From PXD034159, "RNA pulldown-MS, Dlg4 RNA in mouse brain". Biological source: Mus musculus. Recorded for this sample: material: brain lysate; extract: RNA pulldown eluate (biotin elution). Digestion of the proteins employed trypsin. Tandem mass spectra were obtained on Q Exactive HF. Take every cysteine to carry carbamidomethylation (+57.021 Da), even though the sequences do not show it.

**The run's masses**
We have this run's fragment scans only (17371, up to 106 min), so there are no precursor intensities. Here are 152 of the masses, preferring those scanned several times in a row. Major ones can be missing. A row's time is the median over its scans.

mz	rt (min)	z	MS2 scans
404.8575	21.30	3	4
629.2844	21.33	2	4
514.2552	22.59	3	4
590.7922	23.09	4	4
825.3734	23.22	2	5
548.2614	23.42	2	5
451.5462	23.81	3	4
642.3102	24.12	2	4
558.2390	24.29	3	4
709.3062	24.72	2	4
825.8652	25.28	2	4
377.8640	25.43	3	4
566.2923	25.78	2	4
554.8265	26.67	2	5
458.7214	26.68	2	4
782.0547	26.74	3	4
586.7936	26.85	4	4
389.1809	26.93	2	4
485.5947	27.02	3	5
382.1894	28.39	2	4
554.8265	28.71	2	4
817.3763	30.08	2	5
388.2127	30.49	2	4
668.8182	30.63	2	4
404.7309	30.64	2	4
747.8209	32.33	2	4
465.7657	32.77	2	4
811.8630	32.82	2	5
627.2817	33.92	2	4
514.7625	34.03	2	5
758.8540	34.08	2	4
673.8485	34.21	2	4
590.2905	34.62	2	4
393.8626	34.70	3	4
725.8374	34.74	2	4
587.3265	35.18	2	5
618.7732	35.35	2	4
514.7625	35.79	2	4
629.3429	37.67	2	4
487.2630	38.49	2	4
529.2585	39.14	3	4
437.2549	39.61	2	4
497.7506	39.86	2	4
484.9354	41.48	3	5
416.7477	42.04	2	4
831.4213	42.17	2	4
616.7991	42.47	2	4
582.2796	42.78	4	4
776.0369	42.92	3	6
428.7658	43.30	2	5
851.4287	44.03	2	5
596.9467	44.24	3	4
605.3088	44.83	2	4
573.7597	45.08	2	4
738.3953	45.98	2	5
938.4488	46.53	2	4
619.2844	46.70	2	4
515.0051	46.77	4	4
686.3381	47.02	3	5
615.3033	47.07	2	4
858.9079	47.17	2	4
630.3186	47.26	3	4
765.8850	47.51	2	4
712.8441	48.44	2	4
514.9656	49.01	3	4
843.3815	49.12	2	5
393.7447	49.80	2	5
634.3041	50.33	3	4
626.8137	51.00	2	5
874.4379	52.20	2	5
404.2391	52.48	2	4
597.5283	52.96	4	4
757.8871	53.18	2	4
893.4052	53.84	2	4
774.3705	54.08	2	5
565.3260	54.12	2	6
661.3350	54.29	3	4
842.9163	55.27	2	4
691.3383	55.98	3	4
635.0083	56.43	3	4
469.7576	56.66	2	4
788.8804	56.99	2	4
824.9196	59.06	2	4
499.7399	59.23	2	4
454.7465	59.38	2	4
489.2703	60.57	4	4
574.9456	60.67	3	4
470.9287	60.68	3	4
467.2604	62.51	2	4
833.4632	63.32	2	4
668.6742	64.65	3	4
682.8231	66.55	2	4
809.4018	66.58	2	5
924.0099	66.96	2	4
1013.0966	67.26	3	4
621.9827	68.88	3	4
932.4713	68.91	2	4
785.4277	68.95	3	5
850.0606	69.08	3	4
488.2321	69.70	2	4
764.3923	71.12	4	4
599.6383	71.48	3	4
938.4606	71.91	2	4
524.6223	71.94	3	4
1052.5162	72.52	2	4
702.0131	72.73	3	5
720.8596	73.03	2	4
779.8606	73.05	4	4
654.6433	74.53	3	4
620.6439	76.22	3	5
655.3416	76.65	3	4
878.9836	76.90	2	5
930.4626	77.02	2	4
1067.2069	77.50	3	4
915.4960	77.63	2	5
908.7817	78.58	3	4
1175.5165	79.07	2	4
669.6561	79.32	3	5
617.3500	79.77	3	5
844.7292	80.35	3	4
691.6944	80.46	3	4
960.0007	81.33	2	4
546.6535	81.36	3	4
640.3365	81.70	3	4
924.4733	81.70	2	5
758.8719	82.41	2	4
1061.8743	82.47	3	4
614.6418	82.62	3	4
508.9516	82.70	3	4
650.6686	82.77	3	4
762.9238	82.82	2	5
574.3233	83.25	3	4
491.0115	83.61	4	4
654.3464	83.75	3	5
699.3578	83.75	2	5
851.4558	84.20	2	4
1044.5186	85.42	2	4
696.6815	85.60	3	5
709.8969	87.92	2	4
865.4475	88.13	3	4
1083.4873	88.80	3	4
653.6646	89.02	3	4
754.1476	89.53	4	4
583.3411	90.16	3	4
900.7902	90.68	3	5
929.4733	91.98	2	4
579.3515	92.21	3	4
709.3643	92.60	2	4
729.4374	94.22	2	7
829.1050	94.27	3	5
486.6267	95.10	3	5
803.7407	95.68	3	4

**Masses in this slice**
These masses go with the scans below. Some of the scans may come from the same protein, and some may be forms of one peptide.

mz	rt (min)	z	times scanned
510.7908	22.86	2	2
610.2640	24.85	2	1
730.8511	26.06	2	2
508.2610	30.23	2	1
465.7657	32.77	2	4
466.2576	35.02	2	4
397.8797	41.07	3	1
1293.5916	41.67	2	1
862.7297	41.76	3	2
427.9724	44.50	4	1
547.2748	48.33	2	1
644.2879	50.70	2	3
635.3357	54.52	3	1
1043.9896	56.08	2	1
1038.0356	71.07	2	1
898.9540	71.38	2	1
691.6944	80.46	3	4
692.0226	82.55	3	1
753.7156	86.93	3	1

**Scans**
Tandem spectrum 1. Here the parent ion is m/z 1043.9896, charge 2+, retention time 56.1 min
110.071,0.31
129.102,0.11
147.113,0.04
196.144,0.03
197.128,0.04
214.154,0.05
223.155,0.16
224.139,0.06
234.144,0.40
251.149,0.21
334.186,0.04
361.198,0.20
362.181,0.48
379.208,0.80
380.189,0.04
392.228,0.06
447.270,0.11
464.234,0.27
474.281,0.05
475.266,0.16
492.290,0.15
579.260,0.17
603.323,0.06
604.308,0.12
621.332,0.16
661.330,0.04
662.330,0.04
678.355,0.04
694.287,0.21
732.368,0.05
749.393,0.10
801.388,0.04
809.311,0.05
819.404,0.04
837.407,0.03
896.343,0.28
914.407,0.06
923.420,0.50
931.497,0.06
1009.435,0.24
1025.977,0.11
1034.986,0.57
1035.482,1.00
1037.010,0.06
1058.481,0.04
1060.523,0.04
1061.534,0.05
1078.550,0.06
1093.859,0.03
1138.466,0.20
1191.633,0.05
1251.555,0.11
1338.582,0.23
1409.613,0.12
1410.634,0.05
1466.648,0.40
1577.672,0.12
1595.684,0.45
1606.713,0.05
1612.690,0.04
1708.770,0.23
Candidate: QLHIEGASLELSDDDTESK (99%)
Fragment assignments:
| m/z | ion |
|---|---|
| 147.113 | y1 |
| 234.144 | y2 |
| 464.234 | y4 |
| 579.260 | y5 |
| 694.287 | y6 |
| 809.311 | y7 |
| 896.343 | y8 |
| 1009.435 | y9 |
| 1138.466 | y10 |
| 1251.555 | y11 |
| 1338.582 | y12 |
| 1409.613 | y13 |
| 1466.648 | y14 |
| 1595.684 | y15 |
| 1708.770 | y16 |
| 923.420 | y17++ |
| 379.208 | b3 |
| 492.290 | b4 |
| 621.332 | b5 |
| 678.355 | b6 |
| 749.393 | b7 |
| 1078.550 | b10 |
| 1191.633 | b11 |
| 129.102 | y1-H2O |
| 1577.672 | y15-H2O |
| 914.407 | y17-H2O++ |
| 224.139 | b2-H2O |
| 361.198 | b3-H2O |
| 362.181 | b3-NH3 |
| 474.281 | b4-H2O |
| 603.323 | b5-H2O |
| 604.308 | b5-NH3 |
| 661.330 | b6-NH3 |
| 732.368 | b7-NH3 |
| 819.404 | b8-NH3 |
| 931.497 | b9-H2O |
| 1061.534 | b10-NH3 |
| 1606.713 | b15-NH3 |
| 214.154 | a2 |
| 1034.986 | precursor-H2O++ |
| 1035.482 | precursor-NH3++ |
| 223.155 | internal LH-CO |
| 251.149 | internal LH |
| 380.189 | internal HIE |
| 110.071 | immonium H |

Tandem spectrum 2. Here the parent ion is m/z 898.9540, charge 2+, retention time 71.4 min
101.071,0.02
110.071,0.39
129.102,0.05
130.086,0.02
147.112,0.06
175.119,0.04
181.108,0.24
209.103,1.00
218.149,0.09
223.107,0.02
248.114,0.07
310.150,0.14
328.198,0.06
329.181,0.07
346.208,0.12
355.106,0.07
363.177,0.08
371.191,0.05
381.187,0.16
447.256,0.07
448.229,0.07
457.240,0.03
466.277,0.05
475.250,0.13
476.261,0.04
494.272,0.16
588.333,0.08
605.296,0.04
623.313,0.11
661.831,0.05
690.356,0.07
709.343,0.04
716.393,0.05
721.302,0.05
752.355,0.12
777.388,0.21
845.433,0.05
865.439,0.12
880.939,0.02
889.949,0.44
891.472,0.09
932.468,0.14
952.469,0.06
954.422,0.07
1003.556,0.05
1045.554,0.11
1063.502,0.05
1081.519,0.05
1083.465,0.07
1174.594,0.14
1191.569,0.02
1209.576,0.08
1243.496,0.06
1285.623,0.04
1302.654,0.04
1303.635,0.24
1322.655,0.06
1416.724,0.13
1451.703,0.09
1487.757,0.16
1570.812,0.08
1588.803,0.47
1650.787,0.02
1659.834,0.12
Candidate: HATALEELSEQLEQAK (99%)
Fragment assignments:
| m/z | ion |
|---|---|
| 147.112 | y1 |
| 218.149 | y2 |
| 346.208 | y3 |
| 475.250 | y4 |
| 588.333 | y5 |
| 716.393 | y6 |
| 845.433 | y7 |
| 932.468 | y8 |
| 1045.554 | y9 |
| 1174.594 | y10 |
| 1303.635 | y11 |
| 1416.724 | y12 |
| 1487.757 | y13 |
| 1588.803 | y14 |
| 1659.834 | y15 |
| 209.103 | b2 |
| 310.150 | b3 |
| 381.187 | b4 |
| 494.272 | b5 |
| 623.313 | b6 |
| 752.355 | b7 |
| 865.439 | b8 |
| 952.469 | b9 |
| 1081.519 | b10 |
| 1209.576 | b11 |
| 1322.655 | b12 |
| 661.831 | b12++ |
| 1451.703 | b13 |
| 1650.787 | b15 |
| 129.102 | y1-H2O |
| 130.086 | y1-NH3 |
| 328.198 | y3-H2O |
| 329.181 | y3-NH3 |
| 457.240 | y4-H2O |
| 1285.623 | y11-H2O |
| 363.177 | b4-H2O |
| 476.261 | b5-H2O |
| 1063.502 | b10-H2O |
| 1191.569 | b11-H2O |
| 181.108 | a2 |
| 466.277 | a5 |
| 889.949 | precursor-H2O++ |
| 371.191 | internal EQL |
| 101.071 | immonium Q |
| 110.071 | immonium H |

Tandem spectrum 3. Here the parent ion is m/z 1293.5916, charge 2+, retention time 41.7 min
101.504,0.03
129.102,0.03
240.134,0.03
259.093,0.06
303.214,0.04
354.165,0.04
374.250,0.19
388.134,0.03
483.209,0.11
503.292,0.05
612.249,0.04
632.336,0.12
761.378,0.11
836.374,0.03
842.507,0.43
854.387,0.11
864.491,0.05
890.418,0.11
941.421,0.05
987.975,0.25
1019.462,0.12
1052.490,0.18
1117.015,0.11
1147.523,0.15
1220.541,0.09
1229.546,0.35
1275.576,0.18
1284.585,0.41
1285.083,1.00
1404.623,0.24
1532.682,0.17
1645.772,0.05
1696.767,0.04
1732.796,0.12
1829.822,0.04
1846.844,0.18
Candidate: [Gln->pyro-Glu]-QLEEEKNSLQEQQEEEEEARK (99%)
Fragment assignments:
| m/z | ion |
|---|---|
| 303.214 | y2 |
| 374.250 | y3 |
| 503.292 | y4 |
| 632.336 | y5 |
| 761.378 | y6 |
| 890.418 | y7 |
| 1019.462 | y8 |
| 1147.523 | y9 |
| 1275.576 | y10 |
| 1404.623 | y11 |
| 1532.682 | y12 |
| 1645.772 | y13 |
| 1732.796 | y14 |
| 1846.844 | y15 |
| 987.975 | y16++ |
| 1052.490 | y17++ |
| 1117.015 | y18++ |
| 354.165 | b3 |
| 483.209 | b4 |
| 612.249 | b5 |
| 854.387 | b7 |
| 941.421 | b8 |
| 1696.767 | b14 |
| 1220.541 | b20++ |
| 129.102 | y1-H2O |
| 1829.822 | y15-NH3 |
| 836.374 | b7-H2O |
| 1284.585 | precursor-H2O++ |
| 1285.083 | precursor-NH3++ |
| 259.093 | internal EE |
| 388.134 | internal EEE |

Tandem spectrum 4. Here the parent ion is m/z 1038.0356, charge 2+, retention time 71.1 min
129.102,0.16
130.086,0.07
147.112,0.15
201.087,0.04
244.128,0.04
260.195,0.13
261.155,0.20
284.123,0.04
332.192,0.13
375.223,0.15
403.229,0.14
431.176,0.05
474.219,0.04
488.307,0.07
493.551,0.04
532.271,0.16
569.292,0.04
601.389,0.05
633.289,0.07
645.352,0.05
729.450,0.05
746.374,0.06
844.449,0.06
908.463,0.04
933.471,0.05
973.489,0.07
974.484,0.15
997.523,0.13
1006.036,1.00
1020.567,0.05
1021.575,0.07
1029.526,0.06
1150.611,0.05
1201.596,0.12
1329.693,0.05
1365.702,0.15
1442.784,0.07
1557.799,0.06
Candidate: KM[Oxidation]EIDLKDLEAQIEAANK (99%)
Fragment assignments:
| m/z | ion |
|---|---|
| 147.112 | y1 |
| 261.155 | y2 |
| 332.192 | y3 |
| 403.229 | y4 |
| 532.271 | y5 |
| 645.352 | y6 |
| 844.449 | y8 |
| 973.489 | y9 |
| 1201.596 | y11 |
| 1329.693 | y12 |
| 1442.784 | y13 |
| 1557.799 | y14 |
| 633.289 | b5 |
| 746.374 | b6 |
| 129.102 | y1-H2O |
| 130.086 | y1-NH3 |
| 244.128 | y2-NH3 |
| 569.292 | b5-CH4SO |
| 1006.036 | precursor-CH4SO++ |
| 1029.526 | precursor-NH3++ |

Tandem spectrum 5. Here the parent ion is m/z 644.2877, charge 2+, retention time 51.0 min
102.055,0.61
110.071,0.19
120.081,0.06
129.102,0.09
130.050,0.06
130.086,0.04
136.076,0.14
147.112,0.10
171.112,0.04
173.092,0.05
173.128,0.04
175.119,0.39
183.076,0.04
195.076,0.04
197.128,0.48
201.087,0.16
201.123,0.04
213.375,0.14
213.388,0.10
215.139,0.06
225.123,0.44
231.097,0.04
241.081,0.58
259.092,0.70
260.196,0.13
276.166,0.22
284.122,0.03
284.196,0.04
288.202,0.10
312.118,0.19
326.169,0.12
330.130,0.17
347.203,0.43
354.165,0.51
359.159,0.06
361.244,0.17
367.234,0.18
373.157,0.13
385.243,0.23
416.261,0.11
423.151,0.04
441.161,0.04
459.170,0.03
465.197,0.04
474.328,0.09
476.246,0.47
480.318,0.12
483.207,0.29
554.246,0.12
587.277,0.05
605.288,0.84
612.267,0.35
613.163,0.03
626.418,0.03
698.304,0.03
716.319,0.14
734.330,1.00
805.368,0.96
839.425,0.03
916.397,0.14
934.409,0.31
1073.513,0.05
Candidate: [Gln->pyro-Glu]-QLEEAEEEATR (99%)
Fragment assignments:
| m/z | ion |
|---|---|
| 175.119 | y1 |
| 276.166 | y2 |
| 347.203 | y3 |
| 476.246 | y4 |
| 605.288 | y5 |
| 734.330 | y6 |
| 805.368 | y7 |
| 934.409 | y8 |
| 225.123 | b2 |
| 354.165 | b3 |
| 483.207 | b4 |
| 554.246 | b5 |
| 587.277 | y5-H2O |
| 716.319 | y6-H2O |
| 359.159 | y6-NH3++ |
| 916.397 | y8-H2O |
| 465.197 | b4-H2O |
| 197.128 | a2 |
| 326.169 | a3 |
| 173.092 | internal AT |
| 183.076 | internal EA-H2O |
| 201.087 | internal EA |
| 231.097 | internal EE-CO |
| 241.081 | internal EE-H2O |
| 259.092 | internal EE |
| 312.118 | internal EEA-H2O |
| 330.130 | internal EEA |
| 459.170 | internal EEAE |
| 102.055 | immonium E |

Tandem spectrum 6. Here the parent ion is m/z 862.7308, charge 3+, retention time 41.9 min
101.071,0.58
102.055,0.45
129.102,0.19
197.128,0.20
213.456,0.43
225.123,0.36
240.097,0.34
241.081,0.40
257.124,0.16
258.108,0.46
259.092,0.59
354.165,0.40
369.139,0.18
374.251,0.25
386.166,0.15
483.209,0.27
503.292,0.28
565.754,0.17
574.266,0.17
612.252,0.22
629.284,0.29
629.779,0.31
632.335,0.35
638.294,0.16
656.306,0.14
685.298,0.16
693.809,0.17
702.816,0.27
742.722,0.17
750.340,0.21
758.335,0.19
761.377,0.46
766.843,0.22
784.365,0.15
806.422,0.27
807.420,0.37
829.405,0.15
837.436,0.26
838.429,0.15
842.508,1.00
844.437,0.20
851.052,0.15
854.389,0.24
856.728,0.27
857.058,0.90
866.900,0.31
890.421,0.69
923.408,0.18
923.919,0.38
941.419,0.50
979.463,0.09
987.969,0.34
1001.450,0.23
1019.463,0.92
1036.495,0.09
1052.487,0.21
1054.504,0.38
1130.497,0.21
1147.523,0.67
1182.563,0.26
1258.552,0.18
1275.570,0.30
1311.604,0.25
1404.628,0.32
The same neutral mass as scan 3, in a different charge state and at about the same time. Recurring here: that scan's y6, y7, y8, y9, y10, y11, y16++ and y17++.
Candidate: [Gln->pyro-Glu]-QLEEEKNSLQEQQEEEEEARK (99%)
Fragment assignments:
| m/z | ion |
|---|---|
| 374.251 | y3 |
| 503.292 | y4 |
| 632.335 | y5 |
| 761.377 | y6 |
| 890.421 | y7 |
| 1019.463 | y8 |
| 1147.523 | y9 |
| 574.266 | y9++ |
| 1275.570 | y10 |
| 638.294 | y10++ |
| 1404.628 | y11 |
| 702.816 | y11++ |
| 766.843 | y12++ |
| 866.900 | y14++ |
| 923.919 | y15++ |
| 987.969 | y16++ |
| 1052.487 | y17++ |
| 225.123 | b2 |
| 354.165 | b3 |
| 483.209 | b4 |
| 612.252 | b5 |
| 854.389 | b7 |
| 941.419 | b8 |
| 1054.504 | b9 |
| 1182.563 | b10 |
| 1311.604 | b11 |
| 656.306 | b11++ |
| 784.365 | b13++ |
| 129.102 | y1-H2O |
| 1001.450 | y8-H2O |
| 1130.497 | y9-NH3 |
| 565.754 | y9-NH3++ |
| 1258.552 | y10-NH3 |
| 629.284 | y10-H2O++ |
| 629.779 | y10-NH3++ |
| 693.809 | y11-H2O++ |
| 758.335 | y12-NH3++ |
| 979.463 | y16-NH3++ |
| 923.408 | b8-H2O |
| 1036.495 | b9-H2O |
| 197.128 | a2 |
| 856.728 | precursor-H2O+++ |
| 857.058 | precursor-NH3+++ |
| 240.097 | internal QE-H2O |
| 241.081 | internal EE-H2O |
| 257.124 | internal QQ |
| 258.108 | internal QE |
| 259.092 | internal EE |
| 386.166 | internal QEQ |
| 101.071 | immonium Q |
| 102.055 | immonium E |

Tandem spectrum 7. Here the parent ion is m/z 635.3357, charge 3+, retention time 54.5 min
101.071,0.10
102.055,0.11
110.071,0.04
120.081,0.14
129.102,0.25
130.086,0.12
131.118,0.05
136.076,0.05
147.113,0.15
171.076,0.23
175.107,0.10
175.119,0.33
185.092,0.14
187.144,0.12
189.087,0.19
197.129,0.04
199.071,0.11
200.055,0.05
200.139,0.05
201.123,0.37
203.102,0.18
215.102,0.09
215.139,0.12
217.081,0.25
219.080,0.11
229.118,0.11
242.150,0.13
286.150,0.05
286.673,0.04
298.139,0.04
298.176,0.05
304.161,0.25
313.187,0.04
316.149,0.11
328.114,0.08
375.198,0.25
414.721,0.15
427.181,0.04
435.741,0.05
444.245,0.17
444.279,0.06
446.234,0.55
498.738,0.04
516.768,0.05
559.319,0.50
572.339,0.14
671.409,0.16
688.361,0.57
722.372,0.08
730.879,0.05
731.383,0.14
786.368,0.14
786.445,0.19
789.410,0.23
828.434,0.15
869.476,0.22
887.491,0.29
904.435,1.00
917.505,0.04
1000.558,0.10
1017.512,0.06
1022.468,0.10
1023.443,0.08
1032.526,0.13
Candidate: KTTLQVDTLN[Deamidated]TELAAER (99%)
Fragment assignments:
| m/z | ion |
|---|---|
| 175.119 | y1 |
| 304.161 | y2 |
| 375.198 | y3 |
| 446.234 | y4 |
| 559.319 | y5 |
| 688.361 | y6 |
| 789.410 | y7 |
| 904.435 | y8 |
| 1017.512 | y9 |
| 444.279 | b4 |
| 572.339 | b5 |
| 286.673 | b5++ |
| 671.409 | b6 |
| 444.245 | b8++ |
| 1000.558 | b9 |
| 286.150 | y2-H2O |
| 313.187 | b3-H2O |
| 869.476 | b8-H2O |
| 175.107 | internal TT-CO |
| 185.092 | internal TT-H2O |
| 187.144 | internal TL-CO |
| 189.087 | internal DT-CO |
| 197.129 | internal TL-H2O |
| 199.071 | internal DT-H2O |
| 201.123 | internal LN[Deamidated]-CO |
| 203.102 | internal TT |
| 215.102 | internal VD |
| 215.139 | internal TL |
| 217.081 | internal DT |
| 229.118 | internal LN[Deamidated] |
| 242.150 | internal LQ |
| 298.139 | internal VDT-H2O |
| 316.149 | internal VDT |
| 101.071 | immonium Q |
| 102.055 | immonium E |

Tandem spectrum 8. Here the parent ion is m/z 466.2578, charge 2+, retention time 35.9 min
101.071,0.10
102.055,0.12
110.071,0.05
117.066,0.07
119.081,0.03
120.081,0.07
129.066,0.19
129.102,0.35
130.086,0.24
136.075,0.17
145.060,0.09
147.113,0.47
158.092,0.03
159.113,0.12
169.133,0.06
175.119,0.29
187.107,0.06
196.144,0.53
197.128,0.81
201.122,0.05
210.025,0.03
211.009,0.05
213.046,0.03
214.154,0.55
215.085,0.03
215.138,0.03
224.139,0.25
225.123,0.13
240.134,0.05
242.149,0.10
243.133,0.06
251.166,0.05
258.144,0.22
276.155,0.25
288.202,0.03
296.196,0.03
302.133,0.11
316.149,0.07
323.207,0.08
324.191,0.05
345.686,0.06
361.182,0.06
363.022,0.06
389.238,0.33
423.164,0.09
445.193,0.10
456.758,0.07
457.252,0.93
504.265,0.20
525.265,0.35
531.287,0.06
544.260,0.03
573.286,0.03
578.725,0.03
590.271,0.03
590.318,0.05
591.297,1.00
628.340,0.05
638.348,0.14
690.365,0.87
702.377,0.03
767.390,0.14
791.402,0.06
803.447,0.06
Candidate: QIVSN[Deamidated]LEK (50%); alternatively QLVSN[Deamidated]LEK (50%)
Fragment assignments under the best match:
| m/z | ion |
|---|---|
| 147.113 | y1 |
| 276.155 | y2 |
| 389.238 | y3 |
| 504.265 | y4 |
| 591.297 | y5 |
| 690.365 | y6 |
| 345.686 | y6++ |
| 803.447 | y7 |
| 242.149 | b2 |
| 129.102 | y1-H2O |
| 130.086 | y1-NH3 |
| 258.144 | y2-H2O |
| 573.286 | y5-H2O |
| 224.139 | b2-H2O |
| 225.123 | b2-NH3 |
| 323.207 | b3-H2O |
| 324.191 | b3-NH3 |
| 525.265 | b5-H2O |
| 638.348 | b6-H2O |
| 767.390 | b7-H2O |
| 101.071 | a1 |
| 214.154 | a2 |
| 457.252 | precursor-H2O++ |
| 159.113 | internal VS-CO |
| 187.107 | internal VS |
| 215.138 | internal LE-CO |
| 243.133 | internal LE |
| 302.133 | internal VSN[Deamidated] |
| 316.149 | internal SN[Deamidated]L |
| 445.193 | internal SN[Deamidated]LE |
| 102.055 | immonium E |

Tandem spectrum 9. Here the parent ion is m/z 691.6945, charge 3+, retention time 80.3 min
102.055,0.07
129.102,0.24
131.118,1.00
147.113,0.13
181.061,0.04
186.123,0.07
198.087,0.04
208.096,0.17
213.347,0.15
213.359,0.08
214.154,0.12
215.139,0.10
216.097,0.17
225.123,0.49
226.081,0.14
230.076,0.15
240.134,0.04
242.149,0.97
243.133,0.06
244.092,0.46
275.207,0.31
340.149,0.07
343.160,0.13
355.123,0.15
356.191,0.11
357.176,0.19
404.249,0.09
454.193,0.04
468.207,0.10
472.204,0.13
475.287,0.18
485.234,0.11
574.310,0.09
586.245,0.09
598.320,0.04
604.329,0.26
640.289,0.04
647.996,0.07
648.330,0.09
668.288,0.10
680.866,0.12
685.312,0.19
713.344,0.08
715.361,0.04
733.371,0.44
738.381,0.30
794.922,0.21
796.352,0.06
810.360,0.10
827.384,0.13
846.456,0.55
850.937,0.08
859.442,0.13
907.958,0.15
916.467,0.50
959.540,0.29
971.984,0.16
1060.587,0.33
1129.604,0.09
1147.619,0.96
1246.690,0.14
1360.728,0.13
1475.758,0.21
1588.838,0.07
Candidate: LQNELDNVSTLLEEAEKK (99%)
Fragment assignments:
| m/z | ion |
|---|---|
| 147.113 | y1 |
| 275.207 | y2 |
| 404.249 | y3 |
| 475.287 | y4 |
| 604.329 | y5 |
| 733.371 | y6 |
| 846.456 | y7 |
| 959.540 | y8 |
| 1060.587 | y9 |
| 1147.619 | y10 |
| 574.310 | y10++ |
| 1246.690 | y11 |
| 1360.728 | y12 |
| 680.866 | y12++ |
| 1475.758 | y13 |
| 738.381 | y13++ |
| 1588.838 | y14 |
| 794.922 | y14++ |
| 859.442 | y15++ |
| 916.467 | y16++ |
| 242.149 | b2 |
| 356.191 | b3 |
| 485.234 | b4 |
| 598.320 | b5 |
| 713.344 | b6 |
| 827.384 | b7 |
| 129.102 | y1-H2O |
| 715.361 | y6-H2O |
| 1129.604 | y10-H2O |
| 850.937 | y15-NH3++ |
| 907.958 | y16-NH3++ |
| 971.984 | y17-NH3++ |
| 225.123 | b2-NH3 |
| 468.207 | b4-NH3 |
| 810.360 | b7-NH3 |
| 214.154 | a2 |
| 215.139 | internal TL |
| 216.097 | internal NE-CO |
| 226.081 | internal NE-H2O |
| 230.076 | internal DN |
| 243.133 | internal EL |
| 244.092 | internal NE |
| 343.160 | internal LDN |
| 357.176 | internal NEL |
| 472.204 | internal NELD |
| 102.055 | immonium E |

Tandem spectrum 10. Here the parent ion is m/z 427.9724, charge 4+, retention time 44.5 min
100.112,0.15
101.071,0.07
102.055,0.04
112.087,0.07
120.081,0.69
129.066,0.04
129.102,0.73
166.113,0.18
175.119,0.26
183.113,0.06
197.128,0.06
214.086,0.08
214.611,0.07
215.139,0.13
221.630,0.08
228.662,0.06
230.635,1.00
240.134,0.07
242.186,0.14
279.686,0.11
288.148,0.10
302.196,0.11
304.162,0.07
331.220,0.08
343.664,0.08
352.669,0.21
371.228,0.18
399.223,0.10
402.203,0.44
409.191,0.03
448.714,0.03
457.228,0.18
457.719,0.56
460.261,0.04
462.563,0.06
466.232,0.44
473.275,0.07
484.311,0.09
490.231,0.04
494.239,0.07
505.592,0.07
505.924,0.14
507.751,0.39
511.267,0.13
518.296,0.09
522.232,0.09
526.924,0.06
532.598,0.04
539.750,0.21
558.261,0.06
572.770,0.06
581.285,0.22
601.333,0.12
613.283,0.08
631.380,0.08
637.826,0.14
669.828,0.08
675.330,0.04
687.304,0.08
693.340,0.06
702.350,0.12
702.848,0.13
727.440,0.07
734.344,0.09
Candidate: LKEIFM[Oxidation]QVEDERR (99%)
Fragment assignments:
| m/z | ion |
|---|---|
| 175.119 | y1 |
| 331.220 | y2 |
| 166.113 | y2++ |
| 460.261 | y3 |
| 230.635 | y3++ |
| 288.148 | y4++ |
| 352.669 | y5++ |
| 402.203 | y6++ |
| 466.232 | y7++ |
| 539.750 | y8++ |
| 613.283 | y9++ |
| 409.191 | y9+++ |
| 669.828 | y10++ |
| 734.344 | y11++ |
| 532.598 | y12+++ |
| 242.186 | b2 |
| 371.228 | b3 |
| 484.311 | b4 |
| 631.380 | b5 |
| 221.630 | y3-H2O++ |
| 558.261 | y4-NH3 |
| 687.304 | y5-NH3 |
| 343.664 | y5-H2O++ |
| 457.228 | y7-H2O++ |
| 457.719 | y7-NH3++ |
| 507.751 | y8-CH4SO++ |
| 581.285 | y9-CH4SO++ |
| 637.826 | y10-CH4SO++ |
| 702.350 | y11-CH4SO++ |
| 518.296 | internal KEIF |
| 101.071 | immonium Q |
| 102.055 | immonium E |
| 112.087 | immonium R-NH3 |
| 120.081 | immonium F |
| 702.848 | y11-CH4SO++ iso1 |

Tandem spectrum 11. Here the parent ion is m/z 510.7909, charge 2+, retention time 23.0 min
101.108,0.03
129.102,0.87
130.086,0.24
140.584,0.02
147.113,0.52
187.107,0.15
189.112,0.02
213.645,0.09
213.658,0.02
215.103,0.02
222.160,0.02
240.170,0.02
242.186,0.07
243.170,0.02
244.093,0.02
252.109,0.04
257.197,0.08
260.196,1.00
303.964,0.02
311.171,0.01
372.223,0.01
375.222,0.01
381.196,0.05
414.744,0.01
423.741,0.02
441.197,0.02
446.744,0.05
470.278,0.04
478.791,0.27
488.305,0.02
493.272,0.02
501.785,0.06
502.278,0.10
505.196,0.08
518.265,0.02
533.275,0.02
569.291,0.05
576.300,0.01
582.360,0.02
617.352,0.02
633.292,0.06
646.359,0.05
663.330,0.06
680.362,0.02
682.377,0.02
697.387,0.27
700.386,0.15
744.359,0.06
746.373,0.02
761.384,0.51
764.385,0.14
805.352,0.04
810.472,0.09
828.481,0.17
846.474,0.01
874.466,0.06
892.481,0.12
Candidate: KKM[Oxidation]EIDLK (99%)
Fragment assignments:
| m/z | ion |
|---|---|
| 147.113 | y1 |
| 260.196 | y2 |
| 375.222 | y3 |
| 488.305 | y4 |
| 617.352 | y5 |
| 764.385 | y6 |
| 892.481 | y7 |
| 446.744 | y7++ |
| 257.197 | b2 |
| 533.275 | b4 |
| 646.359 | b5 |
| 761.384 | b6 |
| 381.196 | b6++ |
| 874.466 | b7 |
| 129.102 | y1-H2O |
| 130.086 | y1-NH3 |
| 242.186 | y2-H2O |
| 243.170 | y2-NH3 |
| 700.386 | y6-CH4SO |
| 746.373 | y6-H2O |
| 828.481 | y7-CH4SO |
| 414.744 | y7-CH4SO++ |
| 240.170 | b2-NH3 |
| 582.360 | b5-CH4SO |
| 697.387 | b6-CH4SO |
| 744.359 | b6-NH3 |
| 810.472 | b7-CH4SO |
| 101.108 | a1 |
| 846.474 | a7 |
| 478.791 | precursor-CH4SO++ |
| 501.785 | precursor-H2O++ |
| 502.278 | precursor-NH3++ |
| 505.196 | internal M[Oxidation]EID |
| 518.265 | internal KM[Oxidation]EI |

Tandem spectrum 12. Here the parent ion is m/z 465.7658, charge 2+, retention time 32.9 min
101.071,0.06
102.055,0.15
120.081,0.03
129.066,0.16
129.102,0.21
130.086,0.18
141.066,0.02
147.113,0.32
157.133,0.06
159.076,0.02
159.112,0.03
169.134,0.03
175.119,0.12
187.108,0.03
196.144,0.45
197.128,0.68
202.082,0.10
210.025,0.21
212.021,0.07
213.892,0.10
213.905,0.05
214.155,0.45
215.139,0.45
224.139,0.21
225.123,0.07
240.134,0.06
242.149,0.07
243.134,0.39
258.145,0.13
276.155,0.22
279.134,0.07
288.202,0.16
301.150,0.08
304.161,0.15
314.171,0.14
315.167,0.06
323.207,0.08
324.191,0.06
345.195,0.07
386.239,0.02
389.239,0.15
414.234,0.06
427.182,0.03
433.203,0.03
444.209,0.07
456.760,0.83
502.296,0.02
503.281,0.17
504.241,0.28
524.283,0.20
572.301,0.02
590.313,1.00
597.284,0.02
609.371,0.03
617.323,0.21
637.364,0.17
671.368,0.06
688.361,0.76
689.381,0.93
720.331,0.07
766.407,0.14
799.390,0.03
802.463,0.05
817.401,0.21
Candidate: QIVSNLEK (50%); alternatively QLVSNLEK (50%)
Fragment assignments under the best match:
| m/z | ion |
|---|---|
| 147.113 | y1 |
| 276.155 | y2 |
| 389.239 | y3 |
| 503.281 | y4 |
| 590.313 | y5 |
| 689.381 | y6 |
| 345.195 | y6++ |
| 802.463 | y7 |
| 242.149 | b2 |
| 129.102 | y1-H2O |
| 130.086 | y1-NH3 |
| 258.145 | y2-H2O |
| 572.301 | y5-H2O |
| 671.368 | y6-H2O |
| 224.139 | b2-H2O |
| 225.123 | b2-NH3 |
| 323.207 | b3-H2O |
| 324.191 | b3-NH3 |
| 524.283 | b5-H2O |
| 637.364 | b6-H2O |
| 766.407 | b7-H2O |
| 101.071 | a1 |
| 214.155 | a2 |
| 456.760 | precursor-H2O++ |
| 159.112 | internal VS-CO |
| 187.108 | internal VS |
| 202.082 | internal SN |
| 215.139 | internal LE-CO |
| 243.134 | internal LE |
| 301.150 | internal VSN |
| 315.167 | internal SNL |
| 414.234 | internal IVSN |
| 444.209 | internal SNLE |
| 102.055 | immonium E |

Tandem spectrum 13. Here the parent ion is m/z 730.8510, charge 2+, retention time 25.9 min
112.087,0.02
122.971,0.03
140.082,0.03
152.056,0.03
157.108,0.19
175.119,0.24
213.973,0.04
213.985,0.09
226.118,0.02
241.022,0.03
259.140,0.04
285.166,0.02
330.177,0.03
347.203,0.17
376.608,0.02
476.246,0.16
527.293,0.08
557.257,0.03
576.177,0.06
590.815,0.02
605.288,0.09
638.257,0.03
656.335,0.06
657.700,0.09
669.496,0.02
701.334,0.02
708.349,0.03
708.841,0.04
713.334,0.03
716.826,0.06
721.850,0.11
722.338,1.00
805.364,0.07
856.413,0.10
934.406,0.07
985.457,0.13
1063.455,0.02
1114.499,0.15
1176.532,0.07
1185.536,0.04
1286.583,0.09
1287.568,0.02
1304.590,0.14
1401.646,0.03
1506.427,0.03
Compared with scan 5, the neutral mass is about 173.13 Da heavier. Recurring here: that scan's y1, y3, y4, y5, y7 and y8. Shifted by that mass: that scan's b3 to 527.293 (b4 here), b4 to 656.335 (b5 here).
Candidate: RQLEEAEEEATR (99%)
Fragment assignments:
| m/z | ion |
|---|---|
| 175.119 | y1 |
| 347.203 | y3 |
| 476.246 | y4 |
| 605.288 | y5 |
| 805.364 | y7 |
| 934.406 | y8 |
| 1063.455 | y9 |
| 1176.532 | y10 |
| 1304.590 | y11 |
| 285.166 | b2 |
| 527.293 | b4 |
| 656.335 | b5 |
| 856.413 | b7 |
| 985.457 | b8 |
| 1114.499 | b9 |
| 1185.536 | b10 |
| 1286.583 | b11 |
| 157.108 | y1-H2O |
| 259.140 | y2-NH3 |
| 330.177 | y3-NH3 |
| 1287.568 | y11-NH3 |
| 721.850 | precursor-H2O++ |
| 722.338 | precursor-NH3++ |
| 112.087 | immonium R-NH3 |

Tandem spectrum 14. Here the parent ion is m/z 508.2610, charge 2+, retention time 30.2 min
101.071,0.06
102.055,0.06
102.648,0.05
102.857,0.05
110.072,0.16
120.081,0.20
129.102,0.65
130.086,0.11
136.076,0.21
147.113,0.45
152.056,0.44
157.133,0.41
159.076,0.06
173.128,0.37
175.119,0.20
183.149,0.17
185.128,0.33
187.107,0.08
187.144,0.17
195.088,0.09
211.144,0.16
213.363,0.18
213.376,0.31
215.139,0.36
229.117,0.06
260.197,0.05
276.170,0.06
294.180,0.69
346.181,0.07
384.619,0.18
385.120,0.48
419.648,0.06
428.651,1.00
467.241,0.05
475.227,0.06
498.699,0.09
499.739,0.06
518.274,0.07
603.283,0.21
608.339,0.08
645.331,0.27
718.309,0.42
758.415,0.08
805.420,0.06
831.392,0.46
Candidate: ALLDQEGNR (99%)
Fragment assignments:
| m/z | ion |
|---|---|
| 175.119 | y1 |
| 346.181 | y3 |
| 475.227 | y4 |
| 603.283 | y5 |
| 718.309 | y6 |
| 831.392 | y7 |
| 185.128 | b2 |
| 157.133 | a2 |
| 101.071 | immonium Q |
| 102.055 | immonium E |

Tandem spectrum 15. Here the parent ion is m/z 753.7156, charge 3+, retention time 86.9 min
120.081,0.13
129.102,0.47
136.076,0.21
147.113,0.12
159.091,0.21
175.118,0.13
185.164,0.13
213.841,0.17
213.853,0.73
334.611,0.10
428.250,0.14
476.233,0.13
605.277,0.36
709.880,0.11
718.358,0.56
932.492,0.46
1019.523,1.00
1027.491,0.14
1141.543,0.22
Candidate: AN[Deamidated]KLQNELDNVSTLLEEAEK (75%); alternatively ANKLQN[Deamidated]ELDNVSTLLEEAEK (5%)
Fragment assignments under the best match:
| m/z | ion |
|---|---|
| 147.113 | y1 |
| 476.233 | y4 |
| 605.277 | y5 |
| 718.358 | y6 |
| 932.492 | y8 |
| 1019.523 | y9 |
| 428.250 | b4 |
| 1141.543 | b10 |
| 129.102 | y1-H2O |

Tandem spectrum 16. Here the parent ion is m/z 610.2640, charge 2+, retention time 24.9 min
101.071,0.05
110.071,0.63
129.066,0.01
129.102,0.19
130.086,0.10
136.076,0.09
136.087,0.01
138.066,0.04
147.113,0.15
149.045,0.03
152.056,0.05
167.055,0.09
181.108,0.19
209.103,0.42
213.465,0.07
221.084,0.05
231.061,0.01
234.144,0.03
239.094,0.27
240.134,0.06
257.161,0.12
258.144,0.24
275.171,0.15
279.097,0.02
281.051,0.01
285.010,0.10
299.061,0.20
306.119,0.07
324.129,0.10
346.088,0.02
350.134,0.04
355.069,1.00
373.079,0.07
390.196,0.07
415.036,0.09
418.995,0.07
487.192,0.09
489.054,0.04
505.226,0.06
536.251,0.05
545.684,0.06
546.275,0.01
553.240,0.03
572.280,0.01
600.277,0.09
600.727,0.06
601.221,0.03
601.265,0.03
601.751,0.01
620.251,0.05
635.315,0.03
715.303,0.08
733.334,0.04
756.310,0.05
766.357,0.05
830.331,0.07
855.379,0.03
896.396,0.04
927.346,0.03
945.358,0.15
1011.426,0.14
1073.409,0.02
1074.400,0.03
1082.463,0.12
Candidate: none found

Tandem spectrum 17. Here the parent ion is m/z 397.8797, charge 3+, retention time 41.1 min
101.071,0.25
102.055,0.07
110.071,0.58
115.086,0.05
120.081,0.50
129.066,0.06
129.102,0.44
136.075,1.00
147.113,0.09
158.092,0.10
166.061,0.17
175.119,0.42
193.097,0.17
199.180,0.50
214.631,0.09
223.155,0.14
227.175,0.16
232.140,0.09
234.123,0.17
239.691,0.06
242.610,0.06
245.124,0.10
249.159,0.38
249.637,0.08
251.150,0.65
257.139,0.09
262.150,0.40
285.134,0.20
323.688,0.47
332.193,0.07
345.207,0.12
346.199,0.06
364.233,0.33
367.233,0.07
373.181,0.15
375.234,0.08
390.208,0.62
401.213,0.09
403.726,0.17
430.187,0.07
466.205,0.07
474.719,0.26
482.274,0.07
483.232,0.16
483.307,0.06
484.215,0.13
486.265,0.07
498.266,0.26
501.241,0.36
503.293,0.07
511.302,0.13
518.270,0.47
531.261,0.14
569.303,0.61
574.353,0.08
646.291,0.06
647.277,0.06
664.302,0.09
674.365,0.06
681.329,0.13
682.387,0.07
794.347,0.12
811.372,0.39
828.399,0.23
Candidate: LLHFYQQSR (99%)
Fragment assignments:
| m/z | ion |
|---|---|
| 175.119 | y1 |
| 262.150 | y2 |
| 390.208 | y3 |
| 518.270 | y4 |
| 681.329 | y5 |
| 828.399 | y6 |
| 483.232 | y7++ |
| 227.175 | b2 |
| 364.233 | b3 |
| 511.302 | b4 |
| 674.365 | b5 |
| 158.092 | y1-NH3 |
| 245.124 | y2-NH3 |
| 373.181 | y3-NH3 |
| 501.241 | y4-NH3 |
| 664.302 | y5-NH3 |
| 811.372 | y6-NH3 |
| 474.719 | y7-NH3++ |
| 531.261 | y8-NH3++ |
| 199.180 | a2 |
| 483.307 | a4 |
| 223.155 | internal LH-CO |
| 251.150 | internal LH |
| 257.139 | internal HF-CO |
| 285.134 | internal HF |
| 101.071 | immonium Q |
| 110.071 | immonium H |
| 120.081 | immonium F |
| 136.075 | immonium Y |

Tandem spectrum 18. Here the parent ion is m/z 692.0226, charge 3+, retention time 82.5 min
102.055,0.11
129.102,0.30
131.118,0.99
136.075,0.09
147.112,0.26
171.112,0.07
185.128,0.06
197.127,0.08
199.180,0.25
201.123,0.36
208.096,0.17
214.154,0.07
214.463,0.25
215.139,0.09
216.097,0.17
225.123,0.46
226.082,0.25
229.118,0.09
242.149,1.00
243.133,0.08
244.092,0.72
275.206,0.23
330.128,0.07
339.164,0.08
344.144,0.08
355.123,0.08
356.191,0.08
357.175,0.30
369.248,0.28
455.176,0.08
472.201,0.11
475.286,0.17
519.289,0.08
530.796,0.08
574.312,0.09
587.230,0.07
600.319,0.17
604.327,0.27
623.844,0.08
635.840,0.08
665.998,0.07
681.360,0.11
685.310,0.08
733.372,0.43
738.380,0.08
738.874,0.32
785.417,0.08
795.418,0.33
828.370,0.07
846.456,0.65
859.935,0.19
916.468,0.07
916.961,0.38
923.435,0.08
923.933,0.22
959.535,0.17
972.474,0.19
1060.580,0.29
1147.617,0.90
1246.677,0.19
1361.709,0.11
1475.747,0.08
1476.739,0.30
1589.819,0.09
Relative to scan 9, this peptide measures about 0.98 Da heavier. The peaks in common include scan 9's y5, y6, y7, y8, y9, y10, y10++ and y11. Moved by the same mass, divided by the ion's charge: that scan's b7 to 828.370, y12 to 1361.709, y12++ to 681.360, y13 to 1476.739, y13++ to 738.874.
Candidate: LQNELDN[Deamidated]VSTLLEEAEKK (99%)
Fragment assignments:
| m/z | ion |
|---|---|
| 147.112 | y1 |
| 275.206 | y2 |
| 475.286 | y4 |
| 604.327 | y5 |
| 733.372 | y6 |
| 846.456 | y7 |
| 959.535 | y8 |
| 1060.580 | y9 |
| 530.796 | y9++ |
| 1147.617 | y10 |
| 574.312 | y10++ |
| 1246.677 | y11 |
| 623.844 | y11++ |
| 1361.709 | y12 |
| 681.360 | y12++ |
| 1476.739 | y13 |
| 738.874 | y13++ |
| 1589.819 | y14 |
| 795.418 | y14++ |
| 859.935 | y15++ |
| 916.961 | y16++ |
| 242.149 | b2 |
| 356.191 | b3 |
| 828.370 | b7 |
| 129.102 | y1-H2O |
| 972.474 | y17-NH3++ |
| 225.123 | b2-NH3 |
| 339.164 | b3-NH3 |
| 214.154 | a2 |
| 197.127 | internal TL-H2O |
| 201.123 | internal LD-CO |
| 215.139 | internal TL |
| 216.097 | internal NE-CO |
| 226.082 | internal NE-H2O |
| 229.118 | internal LD |
| 243.133 | internal EL |
| 244.092 | internal NE |
| 330.128 | internal DN[Deamidated]V |
| 344.144 | internal LDN[Deamidated] |
| 357.175 | internal NEL |
| 472.201 | internal NELD |
| 102.055 | immonium E |

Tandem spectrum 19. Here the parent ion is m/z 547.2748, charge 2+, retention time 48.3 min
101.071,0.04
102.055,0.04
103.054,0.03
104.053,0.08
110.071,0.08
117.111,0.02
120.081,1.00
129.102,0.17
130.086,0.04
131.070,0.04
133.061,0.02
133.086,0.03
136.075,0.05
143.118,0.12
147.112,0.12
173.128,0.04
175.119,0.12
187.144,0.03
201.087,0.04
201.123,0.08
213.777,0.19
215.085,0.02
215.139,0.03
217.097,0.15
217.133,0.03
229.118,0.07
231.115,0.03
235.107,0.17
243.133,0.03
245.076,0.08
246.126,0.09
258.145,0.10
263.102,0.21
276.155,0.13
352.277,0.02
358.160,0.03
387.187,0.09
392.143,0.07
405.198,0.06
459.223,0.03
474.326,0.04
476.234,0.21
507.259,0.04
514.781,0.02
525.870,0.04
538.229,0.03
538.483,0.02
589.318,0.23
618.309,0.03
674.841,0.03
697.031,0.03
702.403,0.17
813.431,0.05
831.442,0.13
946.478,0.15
Candidate: FDQ[Deamidated]LLAEEK (99%)
Fragment assignments:
| m/z | ion |
|---|---|
| 147.112 | y1 |
| 276.155 | y2 |
| 405.198 | y3 |
| 476.234 | y4 |
| 589.318 | y5 |
| 702.403 | y6 |
| 831.442 | y7 |
| 946.478 | y8 |
| 263.102 | b2 |
| 392.143 | b3 |
| 618.309 | b5 |
| 129.102 | y1-H2O |
| 130.086 | y1-NH3 |
| 258.145 | y2-H2O |
| 387.187 | y3-H2O |
| 813.431 | y7-H2O |
| 235.107 | a2 |
| 201.087 | internal AE |
| 215.139 | internal Q[Deamidated]L-CO |
| 243.133 | internal Q[Deamidated]L |
| 245.076 | internal DQ[Deamidated] |
| 358.160 | internal DQ[Deamidated]L |
| 102.055 | immonium E |
| 120.081 | immonium F |

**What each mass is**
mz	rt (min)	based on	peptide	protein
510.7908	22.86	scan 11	KKM[Oxidation]EIDLK	Myh10
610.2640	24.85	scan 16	no label	-
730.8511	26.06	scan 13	RQLEEAEEEATR	Myh10
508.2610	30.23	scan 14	ALLDQEGNR	Rasgrp2
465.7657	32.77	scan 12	QIVSNLEK (I or L uncertain)	Myh10 (or a close relative)
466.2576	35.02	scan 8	QIVSN[Deamidated]LEK (I or L uncertain)	Myh10 (or a close relative)
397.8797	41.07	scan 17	LLHFYQQSR	Rasgrp2
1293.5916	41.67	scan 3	[Gln->pyro-Glu]-QLEEEKNSLQEQQEEEEEARK	Myh10
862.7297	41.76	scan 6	[Gln->pyro-Glu]-QLEEEKNSLQEQQEEEEEARK	Myh10
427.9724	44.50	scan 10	LKEIFM[Oxidation]QVEDERR	Myh10
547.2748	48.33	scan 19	FDQ[Deamidated]LLAEEK	Myh10 (or a close relative)
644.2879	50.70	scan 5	[Gln->pyro-Glu]-QLEEAEEEATR	Myh10
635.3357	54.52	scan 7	KTTLQVDTLN[Deamidated]TELAAER	Myh10
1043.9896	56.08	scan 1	QLHIEGASLELSDDDTESK	Myh10
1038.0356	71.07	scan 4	KM[Oxidation]EIDLKDLEAQIEAANK	Myh10
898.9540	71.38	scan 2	HATALEELSEQLEQAK	Myh10
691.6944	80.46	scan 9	LQNELDNVSTLLEEAEKK	Myh10
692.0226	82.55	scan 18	LQNELDN[Deamidated]VSTLLEEAEKK	Myh10
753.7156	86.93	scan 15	AN[Deamidated]KLQNELDNVSTLLEEAEK (site uncertain)	Myh10

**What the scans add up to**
- Scans 1, 2, 3, 4, 5, 6, 7, 8, 9, 10, 11, 12, 13, 15, 18 and 19: 13 peptides of Myosin-10 (Myh10, Q61879). These scans cover residues 1201-1216, 1282-1302, 1340-1360, 1441-1448, 1453-1461, 1620-1638, 1761-1777, 1851-1863, 1884-1895 and 1945-1963 of its 1976 residues. 2 of the peptides could also come from a close relative.
- Scans 14 and 17: 2 peptides of RAS guanyl-releasing protein 2 (Rasgrp2, Q9QUG9). These scans cover residues 56-64 and 105-113 of its 608 residues.